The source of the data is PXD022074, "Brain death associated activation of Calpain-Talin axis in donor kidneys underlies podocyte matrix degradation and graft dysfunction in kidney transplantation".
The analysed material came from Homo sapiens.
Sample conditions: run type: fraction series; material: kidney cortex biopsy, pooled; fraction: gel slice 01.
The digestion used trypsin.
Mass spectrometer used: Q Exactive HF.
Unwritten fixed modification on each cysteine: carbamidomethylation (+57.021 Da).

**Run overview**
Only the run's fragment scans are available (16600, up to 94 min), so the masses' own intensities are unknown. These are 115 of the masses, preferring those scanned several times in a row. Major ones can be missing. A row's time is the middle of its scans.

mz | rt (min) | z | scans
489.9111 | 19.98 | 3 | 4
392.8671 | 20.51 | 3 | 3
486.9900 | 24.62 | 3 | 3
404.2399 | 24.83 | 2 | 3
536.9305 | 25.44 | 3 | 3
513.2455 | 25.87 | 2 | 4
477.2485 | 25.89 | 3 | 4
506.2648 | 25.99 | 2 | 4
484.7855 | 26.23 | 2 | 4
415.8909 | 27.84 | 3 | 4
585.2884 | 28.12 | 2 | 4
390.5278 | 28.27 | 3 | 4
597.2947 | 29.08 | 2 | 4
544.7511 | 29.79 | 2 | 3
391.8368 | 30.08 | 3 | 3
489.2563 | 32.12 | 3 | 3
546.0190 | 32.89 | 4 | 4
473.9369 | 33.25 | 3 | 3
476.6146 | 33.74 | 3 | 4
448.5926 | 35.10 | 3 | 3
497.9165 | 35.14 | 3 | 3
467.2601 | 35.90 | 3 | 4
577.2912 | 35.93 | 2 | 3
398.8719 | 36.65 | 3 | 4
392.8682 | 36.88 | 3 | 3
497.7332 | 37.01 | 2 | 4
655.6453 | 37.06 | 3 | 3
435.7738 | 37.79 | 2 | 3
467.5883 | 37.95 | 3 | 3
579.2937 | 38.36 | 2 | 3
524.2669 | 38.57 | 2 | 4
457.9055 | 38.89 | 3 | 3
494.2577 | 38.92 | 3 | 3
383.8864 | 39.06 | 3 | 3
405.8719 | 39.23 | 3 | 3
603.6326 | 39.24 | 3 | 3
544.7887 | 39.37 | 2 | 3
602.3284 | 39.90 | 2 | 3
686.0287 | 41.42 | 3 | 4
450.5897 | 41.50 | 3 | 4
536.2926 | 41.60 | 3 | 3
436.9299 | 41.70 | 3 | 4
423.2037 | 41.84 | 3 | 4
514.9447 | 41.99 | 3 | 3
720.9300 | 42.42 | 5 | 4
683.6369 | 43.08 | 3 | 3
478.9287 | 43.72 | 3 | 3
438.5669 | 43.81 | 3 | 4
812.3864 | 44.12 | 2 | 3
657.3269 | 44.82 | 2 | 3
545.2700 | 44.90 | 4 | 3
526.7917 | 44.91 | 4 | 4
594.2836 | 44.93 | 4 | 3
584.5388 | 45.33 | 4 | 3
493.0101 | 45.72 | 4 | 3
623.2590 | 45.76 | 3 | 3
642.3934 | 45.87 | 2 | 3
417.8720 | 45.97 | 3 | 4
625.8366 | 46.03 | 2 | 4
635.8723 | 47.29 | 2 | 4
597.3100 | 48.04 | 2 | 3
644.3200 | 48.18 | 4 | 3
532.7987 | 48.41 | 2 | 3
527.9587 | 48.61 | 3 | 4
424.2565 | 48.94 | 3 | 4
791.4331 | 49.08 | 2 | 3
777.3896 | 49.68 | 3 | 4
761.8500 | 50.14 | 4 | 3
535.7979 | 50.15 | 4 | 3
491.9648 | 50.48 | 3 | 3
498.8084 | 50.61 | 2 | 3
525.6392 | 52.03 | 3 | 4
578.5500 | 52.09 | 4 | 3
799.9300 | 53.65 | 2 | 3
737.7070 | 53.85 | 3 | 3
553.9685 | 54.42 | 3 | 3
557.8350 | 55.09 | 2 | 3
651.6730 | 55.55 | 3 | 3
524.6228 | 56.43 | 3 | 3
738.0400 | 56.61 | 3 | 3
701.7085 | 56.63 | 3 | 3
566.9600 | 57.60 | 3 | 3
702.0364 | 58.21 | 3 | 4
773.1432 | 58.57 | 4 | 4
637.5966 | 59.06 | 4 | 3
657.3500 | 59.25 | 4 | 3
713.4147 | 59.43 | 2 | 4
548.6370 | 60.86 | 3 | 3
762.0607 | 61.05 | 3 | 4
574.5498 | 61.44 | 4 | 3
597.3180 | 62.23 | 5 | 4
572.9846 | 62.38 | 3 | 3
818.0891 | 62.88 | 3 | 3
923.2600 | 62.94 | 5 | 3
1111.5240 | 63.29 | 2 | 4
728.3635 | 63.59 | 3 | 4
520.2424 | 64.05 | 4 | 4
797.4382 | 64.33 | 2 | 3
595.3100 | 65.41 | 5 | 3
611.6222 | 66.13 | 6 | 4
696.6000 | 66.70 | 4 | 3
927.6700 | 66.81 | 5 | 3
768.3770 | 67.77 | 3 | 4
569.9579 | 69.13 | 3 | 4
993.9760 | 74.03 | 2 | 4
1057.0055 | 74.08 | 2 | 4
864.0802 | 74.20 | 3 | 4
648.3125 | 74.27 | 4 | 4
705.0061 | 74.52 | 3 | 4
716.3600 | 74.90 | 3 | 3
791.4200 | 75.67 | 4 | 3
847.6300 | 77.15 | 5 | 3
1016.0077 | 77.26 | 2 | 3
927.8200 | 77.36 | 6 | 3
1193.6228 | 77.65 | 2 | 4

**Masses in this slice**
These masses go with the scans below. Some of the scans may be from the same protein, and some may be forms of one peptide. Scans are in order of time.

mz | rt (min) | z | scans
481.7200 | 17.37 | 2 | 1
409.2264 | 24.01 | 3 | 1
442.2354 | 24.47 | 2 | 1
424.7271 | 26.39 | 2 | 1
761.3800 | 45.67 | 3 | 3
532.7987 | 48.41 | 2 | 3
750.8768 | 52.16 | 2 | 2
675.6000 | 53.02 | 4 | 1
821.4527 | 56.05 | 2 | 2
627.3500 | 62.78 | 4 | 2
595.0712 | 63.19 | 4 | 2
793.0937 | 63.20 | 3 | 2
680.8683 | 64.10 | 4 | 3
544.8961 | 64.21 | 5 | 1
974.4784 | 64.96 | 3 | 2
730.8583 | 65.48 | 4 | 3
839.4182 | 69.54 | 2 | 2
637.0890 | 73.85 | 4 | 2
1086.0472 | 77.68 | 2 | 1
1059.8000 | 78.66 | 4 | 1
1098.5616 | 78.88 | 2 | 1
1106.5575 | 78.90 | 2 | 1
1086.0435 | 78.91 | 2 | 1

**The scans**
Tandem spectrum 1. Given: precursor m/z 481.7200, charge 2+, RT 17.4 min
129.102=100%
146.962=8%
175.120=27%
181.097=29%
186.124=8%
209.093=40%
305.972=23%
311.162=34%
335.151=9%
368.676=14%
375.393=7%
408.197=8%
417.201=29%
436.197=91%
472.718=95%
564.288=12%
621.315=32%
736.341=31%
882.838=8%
Matched peaks:
ion	m/z
y1	175.120
y2	335.151
y3	436.197
y4	564.288
y5	621.315
y5++	311.162
y6	736.341
y6++	368.676
y7++	417.201
y7-H2O++	408.197
b2-H2O	209.093
parent-H2O++	472.718
int GK	186.124
Candidates, best first:
1) EPDGKTCR 0.99
From: Low-density lipoprotein receptor-related protein 2 (LRP2, P98164)

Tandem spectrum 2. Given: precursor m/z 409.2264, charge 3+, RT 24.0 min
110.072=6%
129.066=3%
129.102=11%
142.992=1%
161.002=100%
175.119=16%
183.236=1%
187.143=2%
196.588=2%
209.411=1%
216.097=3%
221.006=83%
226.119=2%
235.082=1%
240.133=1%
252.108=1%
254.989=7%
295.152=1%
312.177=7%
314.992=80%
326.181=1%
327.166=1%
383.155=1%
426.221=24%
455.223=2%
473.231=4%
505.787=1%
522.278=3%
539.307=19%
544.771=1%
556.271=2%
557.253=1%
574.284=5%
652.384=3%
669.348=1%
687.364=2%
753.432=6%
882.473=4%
Matched peaks:
ion	m/z
y1	175.119
y2	312.177
y3	426.221
y4	539.307
y5	652.384
y6	753.432
y7	882.473
y8++	505.787
b2	216.097
b4	473.231
b5	574.284
b6	687.364
y2-NH3	295.152
y4-NH3	522.278
b3-H2O	326.181
b3-NH3	327.166
b4-H2O	455.223
b5-H2O	556.271
b5-NH3	557.253
b6-H2O	669.348
H immonium	110.072
Candidates, best first:
1) TNKETIINHR 0.99
From: Low-density lipoprotein receptor-related protein 2 (LRP2, P98164)

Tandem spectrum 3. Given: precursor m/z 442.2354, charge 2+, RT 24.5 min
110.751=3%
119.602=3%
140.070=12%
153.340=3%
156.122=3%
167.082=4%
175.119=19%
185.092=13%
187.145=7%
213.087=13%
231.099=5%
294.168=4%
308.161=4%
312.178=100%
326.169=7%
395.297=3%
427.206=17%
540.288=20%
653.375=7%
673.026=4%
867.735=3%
Matched peaks:
ion	m/z
y1	175.119
y2	312.178
y3	427.206
y4	540.288
y5	653.375
b2	231.099
y2-H2O	294.168
b2-H2O	213.087
b3-H2O	326.169
Candidates, best first:
1) ETIIN(deam)HR 0.99
From: Low-density lipoprotein receptor-related protein 2 (LRP2, P98164)

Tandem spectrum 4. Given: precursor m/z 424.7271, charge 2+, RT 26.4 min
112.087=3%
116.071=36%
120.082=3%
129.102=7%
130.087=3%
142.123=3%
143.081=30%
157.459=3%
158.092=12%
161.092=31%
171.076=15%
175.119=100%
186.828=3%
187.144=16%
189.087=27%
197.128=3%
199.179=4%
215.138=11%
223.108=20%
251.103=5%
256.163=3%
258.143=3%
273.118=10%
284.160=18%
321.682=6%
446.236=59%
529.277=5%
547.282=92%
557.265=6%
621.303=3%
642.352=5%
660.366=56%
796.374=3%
Matched peaks:
ion	m/z
y1	175.119
y4	446.236
y5	547.282
y6	660.366
b2	189.087
y1-NH3	158.092
y2-NH3	273.118
y5-H2O	529.277
y6-H2O	642.352
y6-H2O++	321.682
b2-H2O	171.076
b3-H2O	284.160
a2	161.092
int TL-CO	187.144
int TL-H2O	197.128
int TL	215.138
int TGV	258.143
R-NH3 immonium	112.087
Candidates, best first:
1) STLTGVDR 0.98
From: Low-density lipoprotein receptor-related protein 2 (LRP2, P98164)

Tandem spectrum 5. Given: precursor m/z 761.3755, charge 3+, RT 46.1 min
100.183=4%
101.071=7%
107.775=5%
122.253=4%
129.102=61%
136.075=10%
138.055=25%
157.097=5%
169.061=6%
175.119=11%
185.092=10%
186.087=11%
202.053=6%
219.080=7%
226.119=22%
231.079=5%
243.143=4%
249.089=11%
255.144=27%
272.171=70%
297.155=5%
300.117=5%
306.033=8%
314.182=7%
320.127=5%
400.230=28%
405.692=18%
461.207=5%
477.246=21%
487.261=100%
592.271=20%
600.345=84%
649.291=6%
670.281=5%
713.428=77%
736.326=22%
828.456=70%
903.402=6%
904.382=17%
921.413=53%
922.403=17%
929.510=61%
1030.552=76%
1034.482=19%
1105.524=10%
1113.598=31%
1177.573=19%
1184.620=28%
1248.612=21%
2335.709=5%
Matched peaks:
ion	m/z
y1	175.119
y2	272.171
y3	400.230
y4	487.261
y5	600.345
y6	713.428
y7	828.456
y8	929.510
y9	1030.552
y10	1177.573
y11	1248.612
b2	186.087
b3	314.182
b4	477.246
b5	592.271
b6	649.291
b7	736.326
b9	921.413
b9++	461.207
b10	1034.482
b11	1105.524
y2-NH3	255.144
y11-CH4SO	1184.620
b2-NH3	169.061
b3-NH3	297.155
b9-H2O	903.402
b9-NH3	904.382
int AM(ox)	219.080
int QP	226.119
int M(ox)T-H2O	231.079
int NK	243.143
int M(ox)T	249.089
int AM(ox)T	320.127
Q immonium	101.071
Y immonium	136.075
Candidates, best first:
1) ANKYDGSGQIAM(ox)TTN(deam)LLSQPR 0.99
From: Low-density lipoprotein receptor-related protein 2 (LRP2, P98164)

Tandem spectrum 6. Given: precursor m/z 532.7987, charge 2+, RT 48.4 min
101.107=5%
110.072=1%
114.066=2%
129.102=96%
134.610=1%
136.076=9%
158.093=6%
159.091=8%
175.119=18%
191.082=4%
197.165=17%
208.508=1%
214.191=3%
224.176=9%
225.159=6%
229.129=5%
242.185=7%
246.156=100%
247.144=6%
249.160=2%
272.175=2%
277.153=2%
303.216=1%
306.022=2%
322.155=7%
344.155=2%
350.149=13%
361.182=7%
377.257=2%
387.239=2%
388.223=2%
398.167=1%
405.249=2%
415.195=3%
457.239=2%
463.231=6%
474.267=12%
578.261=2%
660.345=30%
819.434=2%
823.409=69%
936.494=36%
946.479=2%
Matched peaks:
ion	m/z
y1	175.119
y2	246.156
y3	361.182
y4	474.267
y5	660.345
y6	823.409
y7	936.494
b2	242.185
b3	405.249
b6	819.434
y1-NH3	158.093
y2-NH3	229.129
y3-NH3	344.155
y4-NH3	457.239
b2-H2O	224.176
b2-NH3	225.159
b3-H2O	387.239
b3-NH3	388.223
a1	101.107
a2	214.191
a3	377.257
int LY-CO	249.160
int LY	277.153
int YW-CO	322.155
int YW	350.149
int WLD	415.195
int LYW	463.231
int YWLD	578.261
Y immonium	136.076
W immonium	159.091
Candidates, best first:
1) KLYWLDAR 0.99
From: Low-density lipoprotein receptor-related protein 2 (LRP2, P98164)

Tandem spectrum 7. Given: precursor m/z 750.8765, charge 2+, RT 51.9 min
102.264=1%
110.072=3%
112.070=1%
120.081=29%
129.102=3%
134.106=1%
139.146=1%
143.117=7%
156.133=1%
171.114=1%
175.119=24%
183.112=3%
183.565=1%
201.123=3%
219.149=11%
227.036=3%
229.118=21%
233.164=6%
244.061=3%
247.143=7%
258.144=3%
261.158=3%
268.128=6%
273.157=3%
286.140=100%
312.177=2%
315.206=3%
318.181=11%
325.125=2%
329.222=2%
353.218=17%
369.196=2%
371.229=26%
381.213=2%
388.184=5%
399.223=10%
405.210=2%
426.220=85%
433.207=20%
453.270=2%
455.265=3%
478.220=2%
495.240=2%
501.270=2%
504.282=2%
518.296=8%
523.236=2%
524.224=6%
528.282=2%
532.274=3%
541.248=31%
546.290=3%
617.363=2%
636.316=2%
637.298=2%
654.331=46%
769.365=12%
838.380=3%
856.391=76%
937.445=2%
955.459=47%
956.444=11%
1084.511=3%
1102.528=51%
Matched peaks:
ion	m/z
y1	175.119
y2	312.177
y3	369.196
y4	426.220
y5	541.248
y6	654.331
y7	769.365
y8	856.391
y9	955.459
y10	1102.528
b2	229.118
b3	286.140
b4	399.223
b5	546.290
y5-NH3	524.224
y8-H2O	838.380
y9-H2O	937.445
y10-H2O	1084.511
b3-H2O	268.128
b4-H2O	381.213
b5-H2O	528.282
a2	201.123
a3	258.144
a4	371.229
a5	518.296
int GL-CO	143.117
int GL	171.114
int FV-CO	219.149
int LF-CO	233.164
int FV	247.143
int LF	261.158
int GLF	318.181
int DGLF	433.207
H immonium	110.072
F immonium	120.081
Candidates, best first:
1) LDGLFVSDLN(deam)GGHR 0.99
From: Low-density lipoprotein receptor-related protein 2 (LRP2, P98164)

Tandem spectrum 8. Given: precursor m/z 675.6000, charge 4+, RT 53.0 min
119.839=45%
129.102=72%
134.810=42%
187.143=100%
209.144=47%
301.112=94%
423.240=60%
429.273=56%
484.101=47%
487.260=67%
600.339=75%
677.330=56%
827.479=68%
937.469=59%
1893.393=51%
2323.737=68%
Matched peaks:
ion	m/z
y4	487.260
y5	600.339
y7	827.479
b12++	677.330
Candidates, best first:
1) IYRANKYDGSGQIAMTTNLLSQPR isolated at M+2 0.60
From: Low-density lipoprotein receptor-related protein 2 (LRP2, P98164), if the peptide is right

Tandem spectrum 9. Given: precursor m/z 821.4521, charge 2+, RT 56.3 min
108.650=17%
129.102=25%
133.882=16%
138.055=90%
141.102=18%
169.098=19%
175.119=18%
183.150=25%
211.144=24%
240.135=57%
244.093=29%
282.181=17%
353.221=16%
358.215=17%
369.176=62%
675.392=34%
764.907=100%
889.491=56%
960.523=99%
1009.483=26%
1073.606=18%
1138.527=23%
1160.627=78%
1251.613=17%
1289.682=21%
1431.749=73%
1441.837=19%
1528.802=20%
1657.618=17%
Matched peaks:
ion	m/z
y5	675.392
y7	889.491
y8	960.523
y9	1073.606
y10	1160.627
y11	1289.682
y13	1431.749
y14	1528.802
y14++	764.907
b2	211.144
b3	282.181
b4	353.221
y1-H2O	129.102
a2	183.150
int PA-CO	141.102
int PA	169.098
int PAA	240.135
int PAAE	369.176
Candidates, best first:
1) LPAAESLAVDWVSRK 0.99
From: Low-density lipoprotein receptor-related protein 2 (LRP2, P98164)
Further peaks fit a co-eluting peptide: AGDFLEANYMNLQR (2+), giving y1 175.119, b3 244.093, y8 1009.483, y9 1138.527, y10 1251.613

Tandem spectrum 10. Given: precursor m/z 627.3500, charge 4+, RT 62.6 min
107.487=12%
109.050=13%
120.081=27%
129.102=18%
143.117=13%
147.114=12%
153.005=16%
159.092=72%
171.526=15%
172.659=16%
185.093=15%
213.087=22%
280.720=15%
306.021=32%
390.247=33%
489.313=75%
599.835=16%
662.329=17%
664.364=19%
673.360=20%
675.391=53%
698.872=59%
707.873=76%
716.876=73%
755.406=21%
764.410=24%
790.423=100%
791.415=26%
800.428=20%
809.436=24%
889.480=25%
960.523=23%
Matched peaks:
ion	m/z
y1	147.114
y3	390.247
y4	489.313
y5	675.391
y6	790.423
y7	889.480
y8	960.523
b12++	673.360
b13++	716.876
y1-H2O	129.102
b2-H2O	213.087
b11-H2O++	599.835
b12-H2O++	664.364
b13-H2O++	707.873
b14-H2O++	764.410
b15-NH3++	800.428
W immonium	159.092
Candidates, best first:
1) ETIINHRLPAAESLAVDWVSRK isolated at M+1 0.90
From: Low-density lipoprotein receptor-related protein 2 (LRP2, P98164)

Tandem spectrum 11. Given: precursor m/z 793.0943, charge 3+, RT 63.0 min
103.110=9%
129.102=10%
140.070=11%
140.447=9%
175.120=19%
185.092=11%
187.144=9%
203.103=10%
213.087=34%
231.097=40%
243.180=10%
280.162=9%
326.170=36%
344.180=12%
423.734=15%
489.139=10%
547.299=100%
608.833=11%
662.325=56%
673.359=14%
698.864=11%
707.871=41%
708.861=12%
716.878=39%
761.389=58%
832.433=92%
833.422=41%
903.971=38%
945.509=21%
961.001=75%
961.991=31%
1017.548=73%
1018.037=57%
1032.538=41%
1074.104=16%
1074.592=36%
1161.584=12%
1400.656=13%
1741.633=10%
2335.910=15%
Matched peaks:
ion	m/z
y1	175.120
y4	547.299
y5	662.325
y6	761.389
y7	832.433
y8	945.509
y9	1032.538
y10	1161.584
y16++	903.971
y17++	961.001
y18++	1017.548
y19++	1074.104
b2	231.097
b3	344.180
b9	1074.592
b11++	608.833
b12++	673.359
b13++	716.878
b2-H2O	213.087
b3-H2O	326.170
b7-H2O++	423.734
b13-H2O++	707.871
a2	203.103
Candidates, best first:
1) ETIINHRLPAAESLAVDWVSR 0.99
From: Low-density lipoprotein receptor-related protein 2 (LRP2, P98164)

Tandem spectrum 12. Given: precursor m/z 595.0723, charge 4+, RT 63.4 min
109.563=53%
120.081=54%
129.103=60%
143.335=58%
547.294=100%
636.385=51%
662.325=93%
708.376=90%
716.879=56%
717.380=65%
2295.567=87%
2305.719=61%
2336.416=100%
The same neutral mass as scan 11, in a different charge state and at about the same time. Shared peaks include that scan's b13++, y4 and y5.
Matched peaks:
ion	m/z
y4	547.294
y5	662.325
b6	708.376
b13++	716.879
b13++ iso1	717.380
Candidates, best first:
1) ETIINHRLPAAESLAVDWVSR 0.60
From: Low-density lipoprotein receptor-related protein 2 (LRP2, P98164), if the peptide is right

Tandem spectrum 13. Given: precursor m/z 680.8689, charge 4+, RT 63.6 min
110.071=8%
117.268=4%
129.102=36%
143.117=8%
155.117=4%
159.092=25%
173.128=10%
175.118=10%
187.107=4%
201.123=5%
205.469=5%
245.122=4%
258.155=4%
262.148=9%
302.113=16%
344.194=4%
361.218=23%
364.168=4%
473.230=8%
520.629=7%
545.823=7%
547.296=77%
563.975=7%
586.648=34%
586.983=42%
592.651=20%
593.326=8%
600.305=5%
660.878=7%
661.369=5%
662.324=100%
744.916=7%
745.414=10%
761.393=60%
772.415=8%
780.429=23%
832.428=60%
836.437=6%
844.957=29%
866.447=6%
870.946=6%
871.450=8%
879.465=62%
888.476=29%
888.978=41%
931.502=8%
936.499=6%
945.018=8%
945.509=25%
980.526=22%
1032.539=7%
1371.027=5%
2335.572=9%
Compared with scan 11, this peptide measures about 343.19 Da heavier. Shared peaks include scan 11's y1, y4, y5, y6, y7, y8 and y9. Moved by the same mass, divided by the ion's charge: scan 11's b11++ to 780.429 (b14++ here), b12++ to 844.957 (b15++ here), b13++ to 888.476 (b16++ here).
Matched peaks:
ion	m/z
y1	175.118
y2	262.148
y3	361.218
y4	547.296
y5	662.324
y6	761.393
y7	832.428
y8	945.509
y9	1032.539
b3	344.194
b4	473.230
b11++	660.878
b13++	744.916
b14++	780.429
b14+++	520.629
b15++	844.957
b16++	888.476
b16+++	592.651
b17++	945.018
b18++	980.526
y2-NH3	245.122
b15-NH3++	836.437
b16-H2O++	879.465
b17-NH3++	936.499
int SL-CO	173.128
int VS	187.107
int SL	201.123
int DW	302.113
H immonium	110.071
W immonium	159.092
b13++ iso1	745.414
b16++ iso1	888.978
Candidates, best first:
1) TNKETIINHRLPAAESLAVDWVSR 0.99
From: Low-density lipoprotein receptor-related protein 2 (LRP2, P98164)

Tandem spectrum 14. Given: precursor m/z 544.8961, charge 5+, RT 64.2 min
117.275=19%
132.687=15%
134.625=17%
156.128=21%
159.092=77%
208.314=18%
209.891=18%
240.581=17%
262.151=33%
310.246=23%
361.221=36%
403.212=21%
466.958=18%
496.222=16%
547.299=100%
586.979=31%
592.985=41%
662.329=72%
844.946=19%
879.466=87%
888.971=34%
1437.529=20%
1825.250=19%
The same neutral mass as scan 13, in a different charge state. Recurring here: scan 13's b15++, y2, y3, y4 and y5.
Matched peaks:
ion	m/z
y2	262.151
y3	361.221
y4	547.299
y5	662.329
b15++	844.946
b16-H2O++	879.466
W immonium	159.092
Candidates, best first:
1) TNKETIINHRLPAAESLAVDWVSR 0.60
From: Low-density lipoprotein receptor-related protein 2 (LRP2, P98164), if the peptide is right

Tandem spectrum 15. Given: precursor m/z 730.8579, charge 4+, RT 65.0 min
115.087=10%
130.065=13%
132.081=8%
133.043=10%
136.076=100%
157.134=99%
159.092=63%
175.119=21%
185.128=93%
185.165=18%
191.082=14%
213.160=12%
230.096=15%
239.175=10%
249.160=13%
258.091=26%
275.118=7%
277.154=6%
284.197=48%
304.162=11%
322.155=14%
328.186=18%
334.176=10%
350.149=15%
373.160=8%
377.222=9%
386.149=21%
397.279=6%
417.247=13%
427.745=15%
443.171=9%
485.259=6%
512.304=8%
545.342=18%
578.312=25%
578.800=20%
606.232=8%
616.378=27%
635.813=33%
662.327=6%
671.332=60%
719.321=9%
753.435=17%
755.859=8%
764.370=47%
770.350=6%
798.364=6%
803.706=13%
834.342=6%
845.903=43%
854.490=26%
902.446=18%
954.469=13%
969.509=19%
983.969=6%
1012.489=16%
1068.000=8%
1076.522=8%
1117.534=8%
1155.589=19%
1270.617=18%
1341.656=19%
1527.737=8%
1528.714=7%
Matched peaks:
ion	m/z
y1	175.119
y2	304.162
y3	417.247
y4	545.342
y5	616.378
y6	753.435
y6++	377.222
y7	854.490
y7++	427.745
y8	969.509
y8++	485.259
y9	1155.589
y10	1270.617
y10++	635.813
y11	1341.656
y11++	671.332
y12	1527.737
y12++	764.370
y13++	845.903
y14++	902.446
y15++	983.969
y16++	1012.489
y17++	1076.522
y19+++	803.706
b2	185.128
b3	284.197
b4	397.279
b5	512.304
b9	954.469
b10	1117.534
y11-H2O++	662.327
y12-NH3++	755.859
y17-NH3++	1068.000
a2	157.134
int IV-CO	185.165
int IV	213.160
int PC-CO	230.096
int YL-CO	249.160
int PC	258.091
int YL	277.154
int YW-CO	322.155
int VLD	328.186
int GYL	334.176
int YW	350.149
int PCQ	386.149
int PCQG	443.171
int PCQGY	606.232
int PCQGYL	719.321
C(cam) immonium	133.043
Y immonium	136.076
W immonium	159.092
Candidates, best first:
1) AIVLDPCQGYLYWADWDTHAKIER 0.99
From: Low-density lipoprotein receptor-related protein 2 (LRP2, P98164)

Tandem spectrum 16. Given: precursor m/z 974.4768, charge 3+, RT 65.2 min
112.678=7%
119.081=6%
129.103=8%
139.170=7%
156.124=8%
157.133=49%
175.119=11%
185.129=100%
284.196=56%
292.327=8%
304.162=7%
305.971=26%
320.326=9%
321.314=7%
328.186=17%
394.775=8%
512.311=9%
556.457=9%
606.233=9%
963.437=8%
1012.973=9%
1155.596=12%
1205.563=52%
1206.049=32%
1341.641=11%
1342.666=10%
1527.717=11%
Matched peaks:
ion	m/z
y1	175.119
y2	304.162
y9	1155.596
y11	1341.641
y12	1527.717
b2	185.129
b3	284.196
b5	512.311
a2	157.133
int VLD	328.186
int PCQGY	606.233
Candidates, best first:
1) AIVLDPCQGYLYWADWDTHAKIER isolated at M+1 0.65
2) AIVLDPCQ(deam)GYLYWADWDTHAKIER 0.25
The extra dalton could be deamidation or an isotope peak.
From: Low-density lipoprotein receptor-related protein 2 (LRP2, P98164)

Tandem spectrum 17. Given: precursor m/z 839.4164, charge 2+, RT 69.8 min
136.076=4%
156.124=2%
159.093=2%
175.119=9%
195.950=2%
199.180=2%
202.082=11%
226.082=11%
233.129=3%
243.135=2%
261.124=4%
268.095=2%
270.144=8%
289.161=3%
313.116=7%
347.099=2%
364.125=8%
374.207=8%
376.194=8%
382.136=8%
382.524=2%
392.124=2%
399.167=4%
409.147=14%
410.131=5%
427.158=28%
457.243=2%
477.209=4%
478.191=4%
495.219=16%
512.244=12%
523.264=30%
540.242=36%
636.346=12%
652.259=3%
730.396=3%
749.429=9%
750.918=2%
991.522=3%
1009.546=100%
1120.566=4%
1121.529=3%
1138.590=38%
Matched peaks:
ion	m/z
y1	175.119
y2	289.161
y3	376.194
y4	523.264
y5	636.346
y6	749.429
y8	1009.546
y9	1138.590
b2	226.082
b3	313.116
b4	427.158
b5	540.242
b4-H2O	409.147
b4-NH3	410.131
b6-NH3	652.259
a5	512.244
int NS	202.082
int PY-CO	233.129
int IE	243.135
int PY	261.124
int PYL	374.207
Y immonium	136.076
Candidates, best first:
1) (pyro)-QNSNIEPYLIFSNR 0.99
From: Low-density lipoprotein receptor-related protein 2 (LRP2, P98164)

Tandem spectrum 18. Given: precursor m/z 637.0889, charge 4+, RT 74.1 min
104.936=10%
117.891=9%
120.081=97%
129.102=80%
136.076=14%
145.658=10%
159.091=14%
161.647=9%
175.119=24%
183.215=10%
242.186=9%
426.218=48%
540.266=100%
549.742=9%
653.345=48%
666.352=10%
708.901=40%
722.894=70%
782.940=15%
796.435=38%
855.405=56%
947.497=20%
Matched peaks:
ion	m/z
y1	175.119
y4	426.218
y5	540.266
y6	653.345
y8	855.405
b2	242.186
b11++	666.352
b12++	722.894
b13++	796.435
F immonium	120.081
Y immonium	136.076
W immonium	159.091
Candidates, best first:
1) KLYWLDARLDGLFVSDLNGGHR 0.90
From: Low-density lipoprotein receptor-related protein 2 (LRP2, P98164)

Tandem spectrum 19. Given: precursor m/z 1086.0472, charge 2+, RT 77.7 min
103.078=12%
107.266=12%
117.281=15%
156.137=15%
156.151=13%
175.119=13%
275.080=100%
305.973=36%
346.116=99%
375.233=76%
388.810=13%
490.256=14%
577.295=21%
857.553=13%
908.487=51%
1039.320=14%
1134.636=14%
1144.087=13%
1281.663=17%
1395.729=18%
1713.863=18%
Matched peaks:
ion	m/z
y1	175.119
y3	375.233
y4	490.256
y5	577.295
y8	908.487
y10	1134.636
b2	275.080
b3	346.116
Candidates, best first:
1) NCAISTENFLIFALSN(deam)SLR 0.90
From: Low-density lipoprotein receptor-related protein 2 (LRP2, P98164)

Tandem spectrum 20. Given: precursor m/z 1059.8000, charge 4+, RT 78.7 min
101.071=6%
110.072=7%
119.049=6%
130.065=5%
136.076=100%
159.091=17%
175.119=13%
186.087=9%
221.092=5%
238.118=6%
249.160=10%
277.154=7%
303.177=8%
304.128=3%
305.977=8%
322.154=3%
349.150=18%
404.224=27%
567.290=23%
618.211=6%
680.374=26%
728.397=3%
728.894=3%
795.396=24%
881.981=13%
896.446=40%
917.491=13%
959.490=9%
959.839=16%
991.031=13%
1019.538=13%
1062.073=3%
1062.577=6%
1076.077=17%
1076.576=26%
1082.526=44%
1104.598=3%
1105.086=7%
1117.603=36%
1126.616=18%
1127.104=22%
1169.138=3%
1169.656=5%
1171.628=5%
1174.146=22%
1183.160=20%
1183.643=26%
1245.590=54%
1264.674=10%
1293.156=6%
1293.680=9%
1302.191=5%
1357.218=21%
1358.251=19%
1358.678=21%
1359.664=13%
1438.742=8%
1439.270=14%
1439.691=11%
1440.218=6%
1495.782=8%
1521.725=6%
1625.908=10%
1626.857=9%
Matched peaks:
ion	m/z
y1	175.119
y2	303.177
y3	404.224
y4	567.290
y5	680.374
y6	795.396
y7	896.446
y8	1082.526
y9	1245.590
y10	1358.678
y11	1521.725
b9	959.490
b11	1171.628
b14++	728.397
b16	1625.908
b17++	881.981
b18++	917.491
b19++	991.031
b20++	1019.538
b21++	1076.077
b22++	1126.616
b23++	1183.160
b24++	1264.674
b26++	1357.218
b27++	1438.742
b22-H2O++	1117.603
b23-H2O++	1174.146
int NA	186.087
int YG	221.092
int LY-CO	249.160
int LY	277.154
int YGQ	349.150
Q immonium	101.071
H immonium	110.072
Y immonium	136.076
W immonium	159.091
b14++ iso1	728.894
b21++ iso1	1076.576
Candidates, best first:
1) STLTGVDREVIVNAAVHAFGLTLYGQYIYWTDLYTQR isolated at M+2 0.98
From: Low-density lipoprotein receptor-related protein 2 (LRP2, P98164)

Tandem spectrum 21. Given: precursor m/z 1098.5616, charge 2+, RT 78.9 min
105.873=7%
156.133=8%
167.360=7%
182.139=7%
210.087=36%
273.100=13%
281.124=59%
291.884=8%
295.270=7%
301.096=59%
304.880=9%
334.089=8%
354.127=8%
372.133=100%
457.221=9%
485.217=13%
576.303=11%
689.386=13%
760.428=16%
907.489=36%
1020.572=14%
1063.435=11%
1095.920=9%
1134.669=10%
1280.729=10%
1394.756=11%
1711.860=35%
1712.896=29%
Matched peaks:
ion	m/z
y5	576.303
y6	689.386
y7	760.428
y8	907.489
y9	1020.572
y11	1280.729
y12	1394.756
y15	1711.860
b2	301.096
b3	372.133
b4	485.217
b9	1063.435
b3-H2O	354.127
a2	273.100
a4	457.221
Candidates, best first:
1) (+26)-NCAISTENFLIFALSNSLR 0.90
From: Low-density lipoprotein receptor-related protein 2 (LRP2, P98164)

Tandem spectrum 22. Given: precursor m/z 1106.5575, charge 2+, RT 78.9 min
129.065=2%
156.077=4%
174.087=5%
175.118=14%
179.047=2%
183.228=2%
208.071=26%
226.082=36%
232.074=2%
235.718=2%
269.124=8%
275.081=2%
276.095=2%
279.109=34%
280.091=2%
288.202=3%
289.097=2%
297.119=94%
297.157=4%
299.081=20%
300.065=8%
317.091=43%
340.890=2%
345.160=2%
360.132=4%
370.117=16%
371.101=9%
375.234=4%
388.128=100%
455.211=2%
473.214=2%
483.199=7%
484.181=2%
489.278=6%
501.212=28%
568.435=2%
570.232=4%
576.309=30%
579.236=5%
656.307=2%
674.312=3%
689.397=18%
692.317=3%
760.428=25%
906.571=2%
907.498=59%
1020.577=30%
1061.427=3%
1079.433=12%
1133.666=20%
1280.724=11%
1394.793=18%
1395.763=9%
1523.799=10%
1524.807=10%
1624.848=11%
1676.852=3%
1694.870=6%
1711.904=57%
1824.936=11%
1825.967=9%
Against scan 21, this peptide measures about 15.99 Da heavier. The peaks in common include scan 21's y5, y6, y7, y8, y9 and y11. Shifted by that mass: that scan's b2 to 317.091, b3 to 388.128, b4 to 501.212, b9 to 1079.433.
Matched peaks:
ion	m/z
y1	175.118
y2	288.202
y3	375.234
y4	489.278
y5	576.309
y6	689.397
y7	760.428
y8	907.498
y9	1020.577
y10	1133.666
y11	1280.724
y12	1394.793
y13	1523.799
y14	1624.848
y15	1711.904
b2	317.091
b3	388.128
b4	501.212
b9	1079.433
y15-NH3	1694.870
b2-H2O	299.081
b2-NH3	300.065
b3-H2O	370.117
b3-NH3	371.101
b4-H2O	483.199
b4-NH3	484.181
b5-H2O	570.232
b9-H2O	1061.427
a1	129.065
a2	289.097
a3	360.132
a4	473.214
int CA	232.074
int CAI	345.160
y13 iso1	1524.807
Candidates, best first:
1) (ac)-NCAISTENFLIFALSNSLR 0.55
From: Low-density lipoprotein receptor-related protein 2 (LRP2, P98164), if the peptide is right

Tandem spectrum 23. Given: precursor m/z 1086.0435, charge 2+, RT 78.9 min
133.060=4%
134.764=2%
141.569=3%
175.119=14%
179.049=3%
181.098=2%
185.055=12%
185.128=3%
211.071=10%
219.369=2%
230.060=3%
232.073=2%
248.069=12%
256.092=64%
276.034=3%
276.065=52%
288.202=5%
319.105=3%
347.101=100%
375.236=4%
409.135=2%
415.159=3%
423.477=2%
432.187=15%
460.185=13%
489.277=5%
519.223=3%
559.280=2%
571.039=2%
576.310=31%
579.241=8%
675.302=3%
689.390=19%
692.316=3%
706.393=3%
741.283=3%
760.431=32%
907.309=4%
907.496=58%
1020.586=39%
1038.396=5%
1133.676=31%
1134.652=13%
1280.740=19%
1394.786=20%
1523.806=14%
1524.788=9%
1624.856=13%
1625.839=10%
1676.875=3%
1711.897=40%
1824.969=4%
Compared with scan 21, the neutral mass is about 25.04 Da lighter. Shared peaks include scan 21's y5, y6, y7, y8, y9, y11, y12 and y15. Shifted by that mass: that scan's b2 to 276.065, b3 to 347.101, b4 to 460.185.
Matched peaks:
ion	m/z
y1	175.119
y2	288.202
y3	375.236
y4	489.277
y5	576.310
y6	689.390
y7	760.431
y8	907.496
y9	1020.586
y10	1133.676
y11	1280.740
y12	1394.786
y13	1523.806
y14	1624.856
y15	1711.897
y16	1824.969
b2	276.065
b3	347.101
b4	460.185
y5-NH3	559.280
a2	248.069
a3	319.105
a4	432.187
int AI	185.128
int CA	232.073
Candidates, best first:
1) N(deam)CAISTENFLIFALSNSLR 0.99
From: Low-density lipoprotein receptor-related protein 2 (LRP2, P98164)

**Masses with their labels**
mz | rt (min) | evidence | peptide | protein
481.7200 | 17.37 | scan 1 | EPDGKTCR | LRP2
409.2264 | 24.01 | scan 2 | TNKETIINHR | LRP2
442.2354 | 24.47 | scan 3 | ETIIN(deam)HR | LRP2
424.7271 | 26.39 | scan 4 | STLTGVDR | LRP2
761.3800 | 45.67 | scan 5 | ANKYDGSGQIAM(ox)TTN(deam)LLSQPR | LRP2
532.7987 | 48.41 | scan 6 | KLYWLDAR | LRP2
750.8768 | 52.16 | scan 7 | LDGLFVSDLN(deam)GGHR | LRP2
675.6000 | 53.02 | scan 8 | IYRANKYDGSGQIAMTTNLLSQPR isolated at M+2 (uncertain) | LRP2, if the peptide is right
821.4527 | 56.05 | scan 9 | LPAAESLAVDWVSRK | LRP2
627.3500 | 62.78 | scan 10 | ETIINHRLPAAESLAVDWVSRK isolated at M+1 | LRP2
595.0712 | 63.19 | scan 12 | ETIINHRLPAAESLAVDWVSR (uncertain) | LRP2, if the peptide is right
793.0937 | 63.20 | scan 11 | ETIINHRLPAAESLAVDWVSR | LRP2
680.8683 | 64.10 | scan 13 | TNKETIINHRLPAAESLAVDWVSR | LRP2
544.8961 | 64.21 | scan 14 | TNKETIINHRLPAAESLAVDWVSR (uncertain) | LRP2, if the peptide is right
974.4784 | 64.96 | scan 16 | AIVLDPCQGYLYWADWDTHAKIER isolated at M+1 (uncertain) | LRP2
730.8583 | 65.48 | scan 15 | AIVLDPCQGYLYWADWDTHAKIER | LRP2
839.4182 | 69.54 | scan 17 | (pyro)-QNSNIEPYLIFSNR | LRP2
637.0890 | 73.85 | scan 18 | KLYWLDARLDGLFVSDLNGGHR | LRP2
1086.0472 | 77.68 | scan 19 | NCAISTENFLIFALSN(deam)SLR | LRP2
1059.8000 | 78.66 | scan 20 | STLTGVDREVIVNAAVHAFGLTLYGQYIYWTDLYTQR isolated at M+2 | LRP2
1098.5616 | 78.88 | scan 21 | (+26)-NCAISTENFLIFALSNSLR | LRP2
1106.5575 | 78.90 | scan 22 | (ac)-NCAISTENFLIFALSNSLR (uncertain) | LRP2, if the peptide is right
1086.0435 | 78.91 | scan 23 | N(deam)CAISTENFLIFALSNSLR | LRP2

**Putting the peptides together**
- Scans 1, 2, 3, 4, 5, 6, 7, 9, 10, 11, 13, 15, 16, 17, 18, 19, 20, 21 and 23: 16 peptides of Low-density lipoprotein receptor-related protein 2 (LRP2, P98164). These scans cover residues 2381-2399, 2511-2534, 2578-2614, 2618-2638, 3185-3206 and 3259-3304 of its 4655 residues. Scans 8, 12, 14 and 22 may belong here too.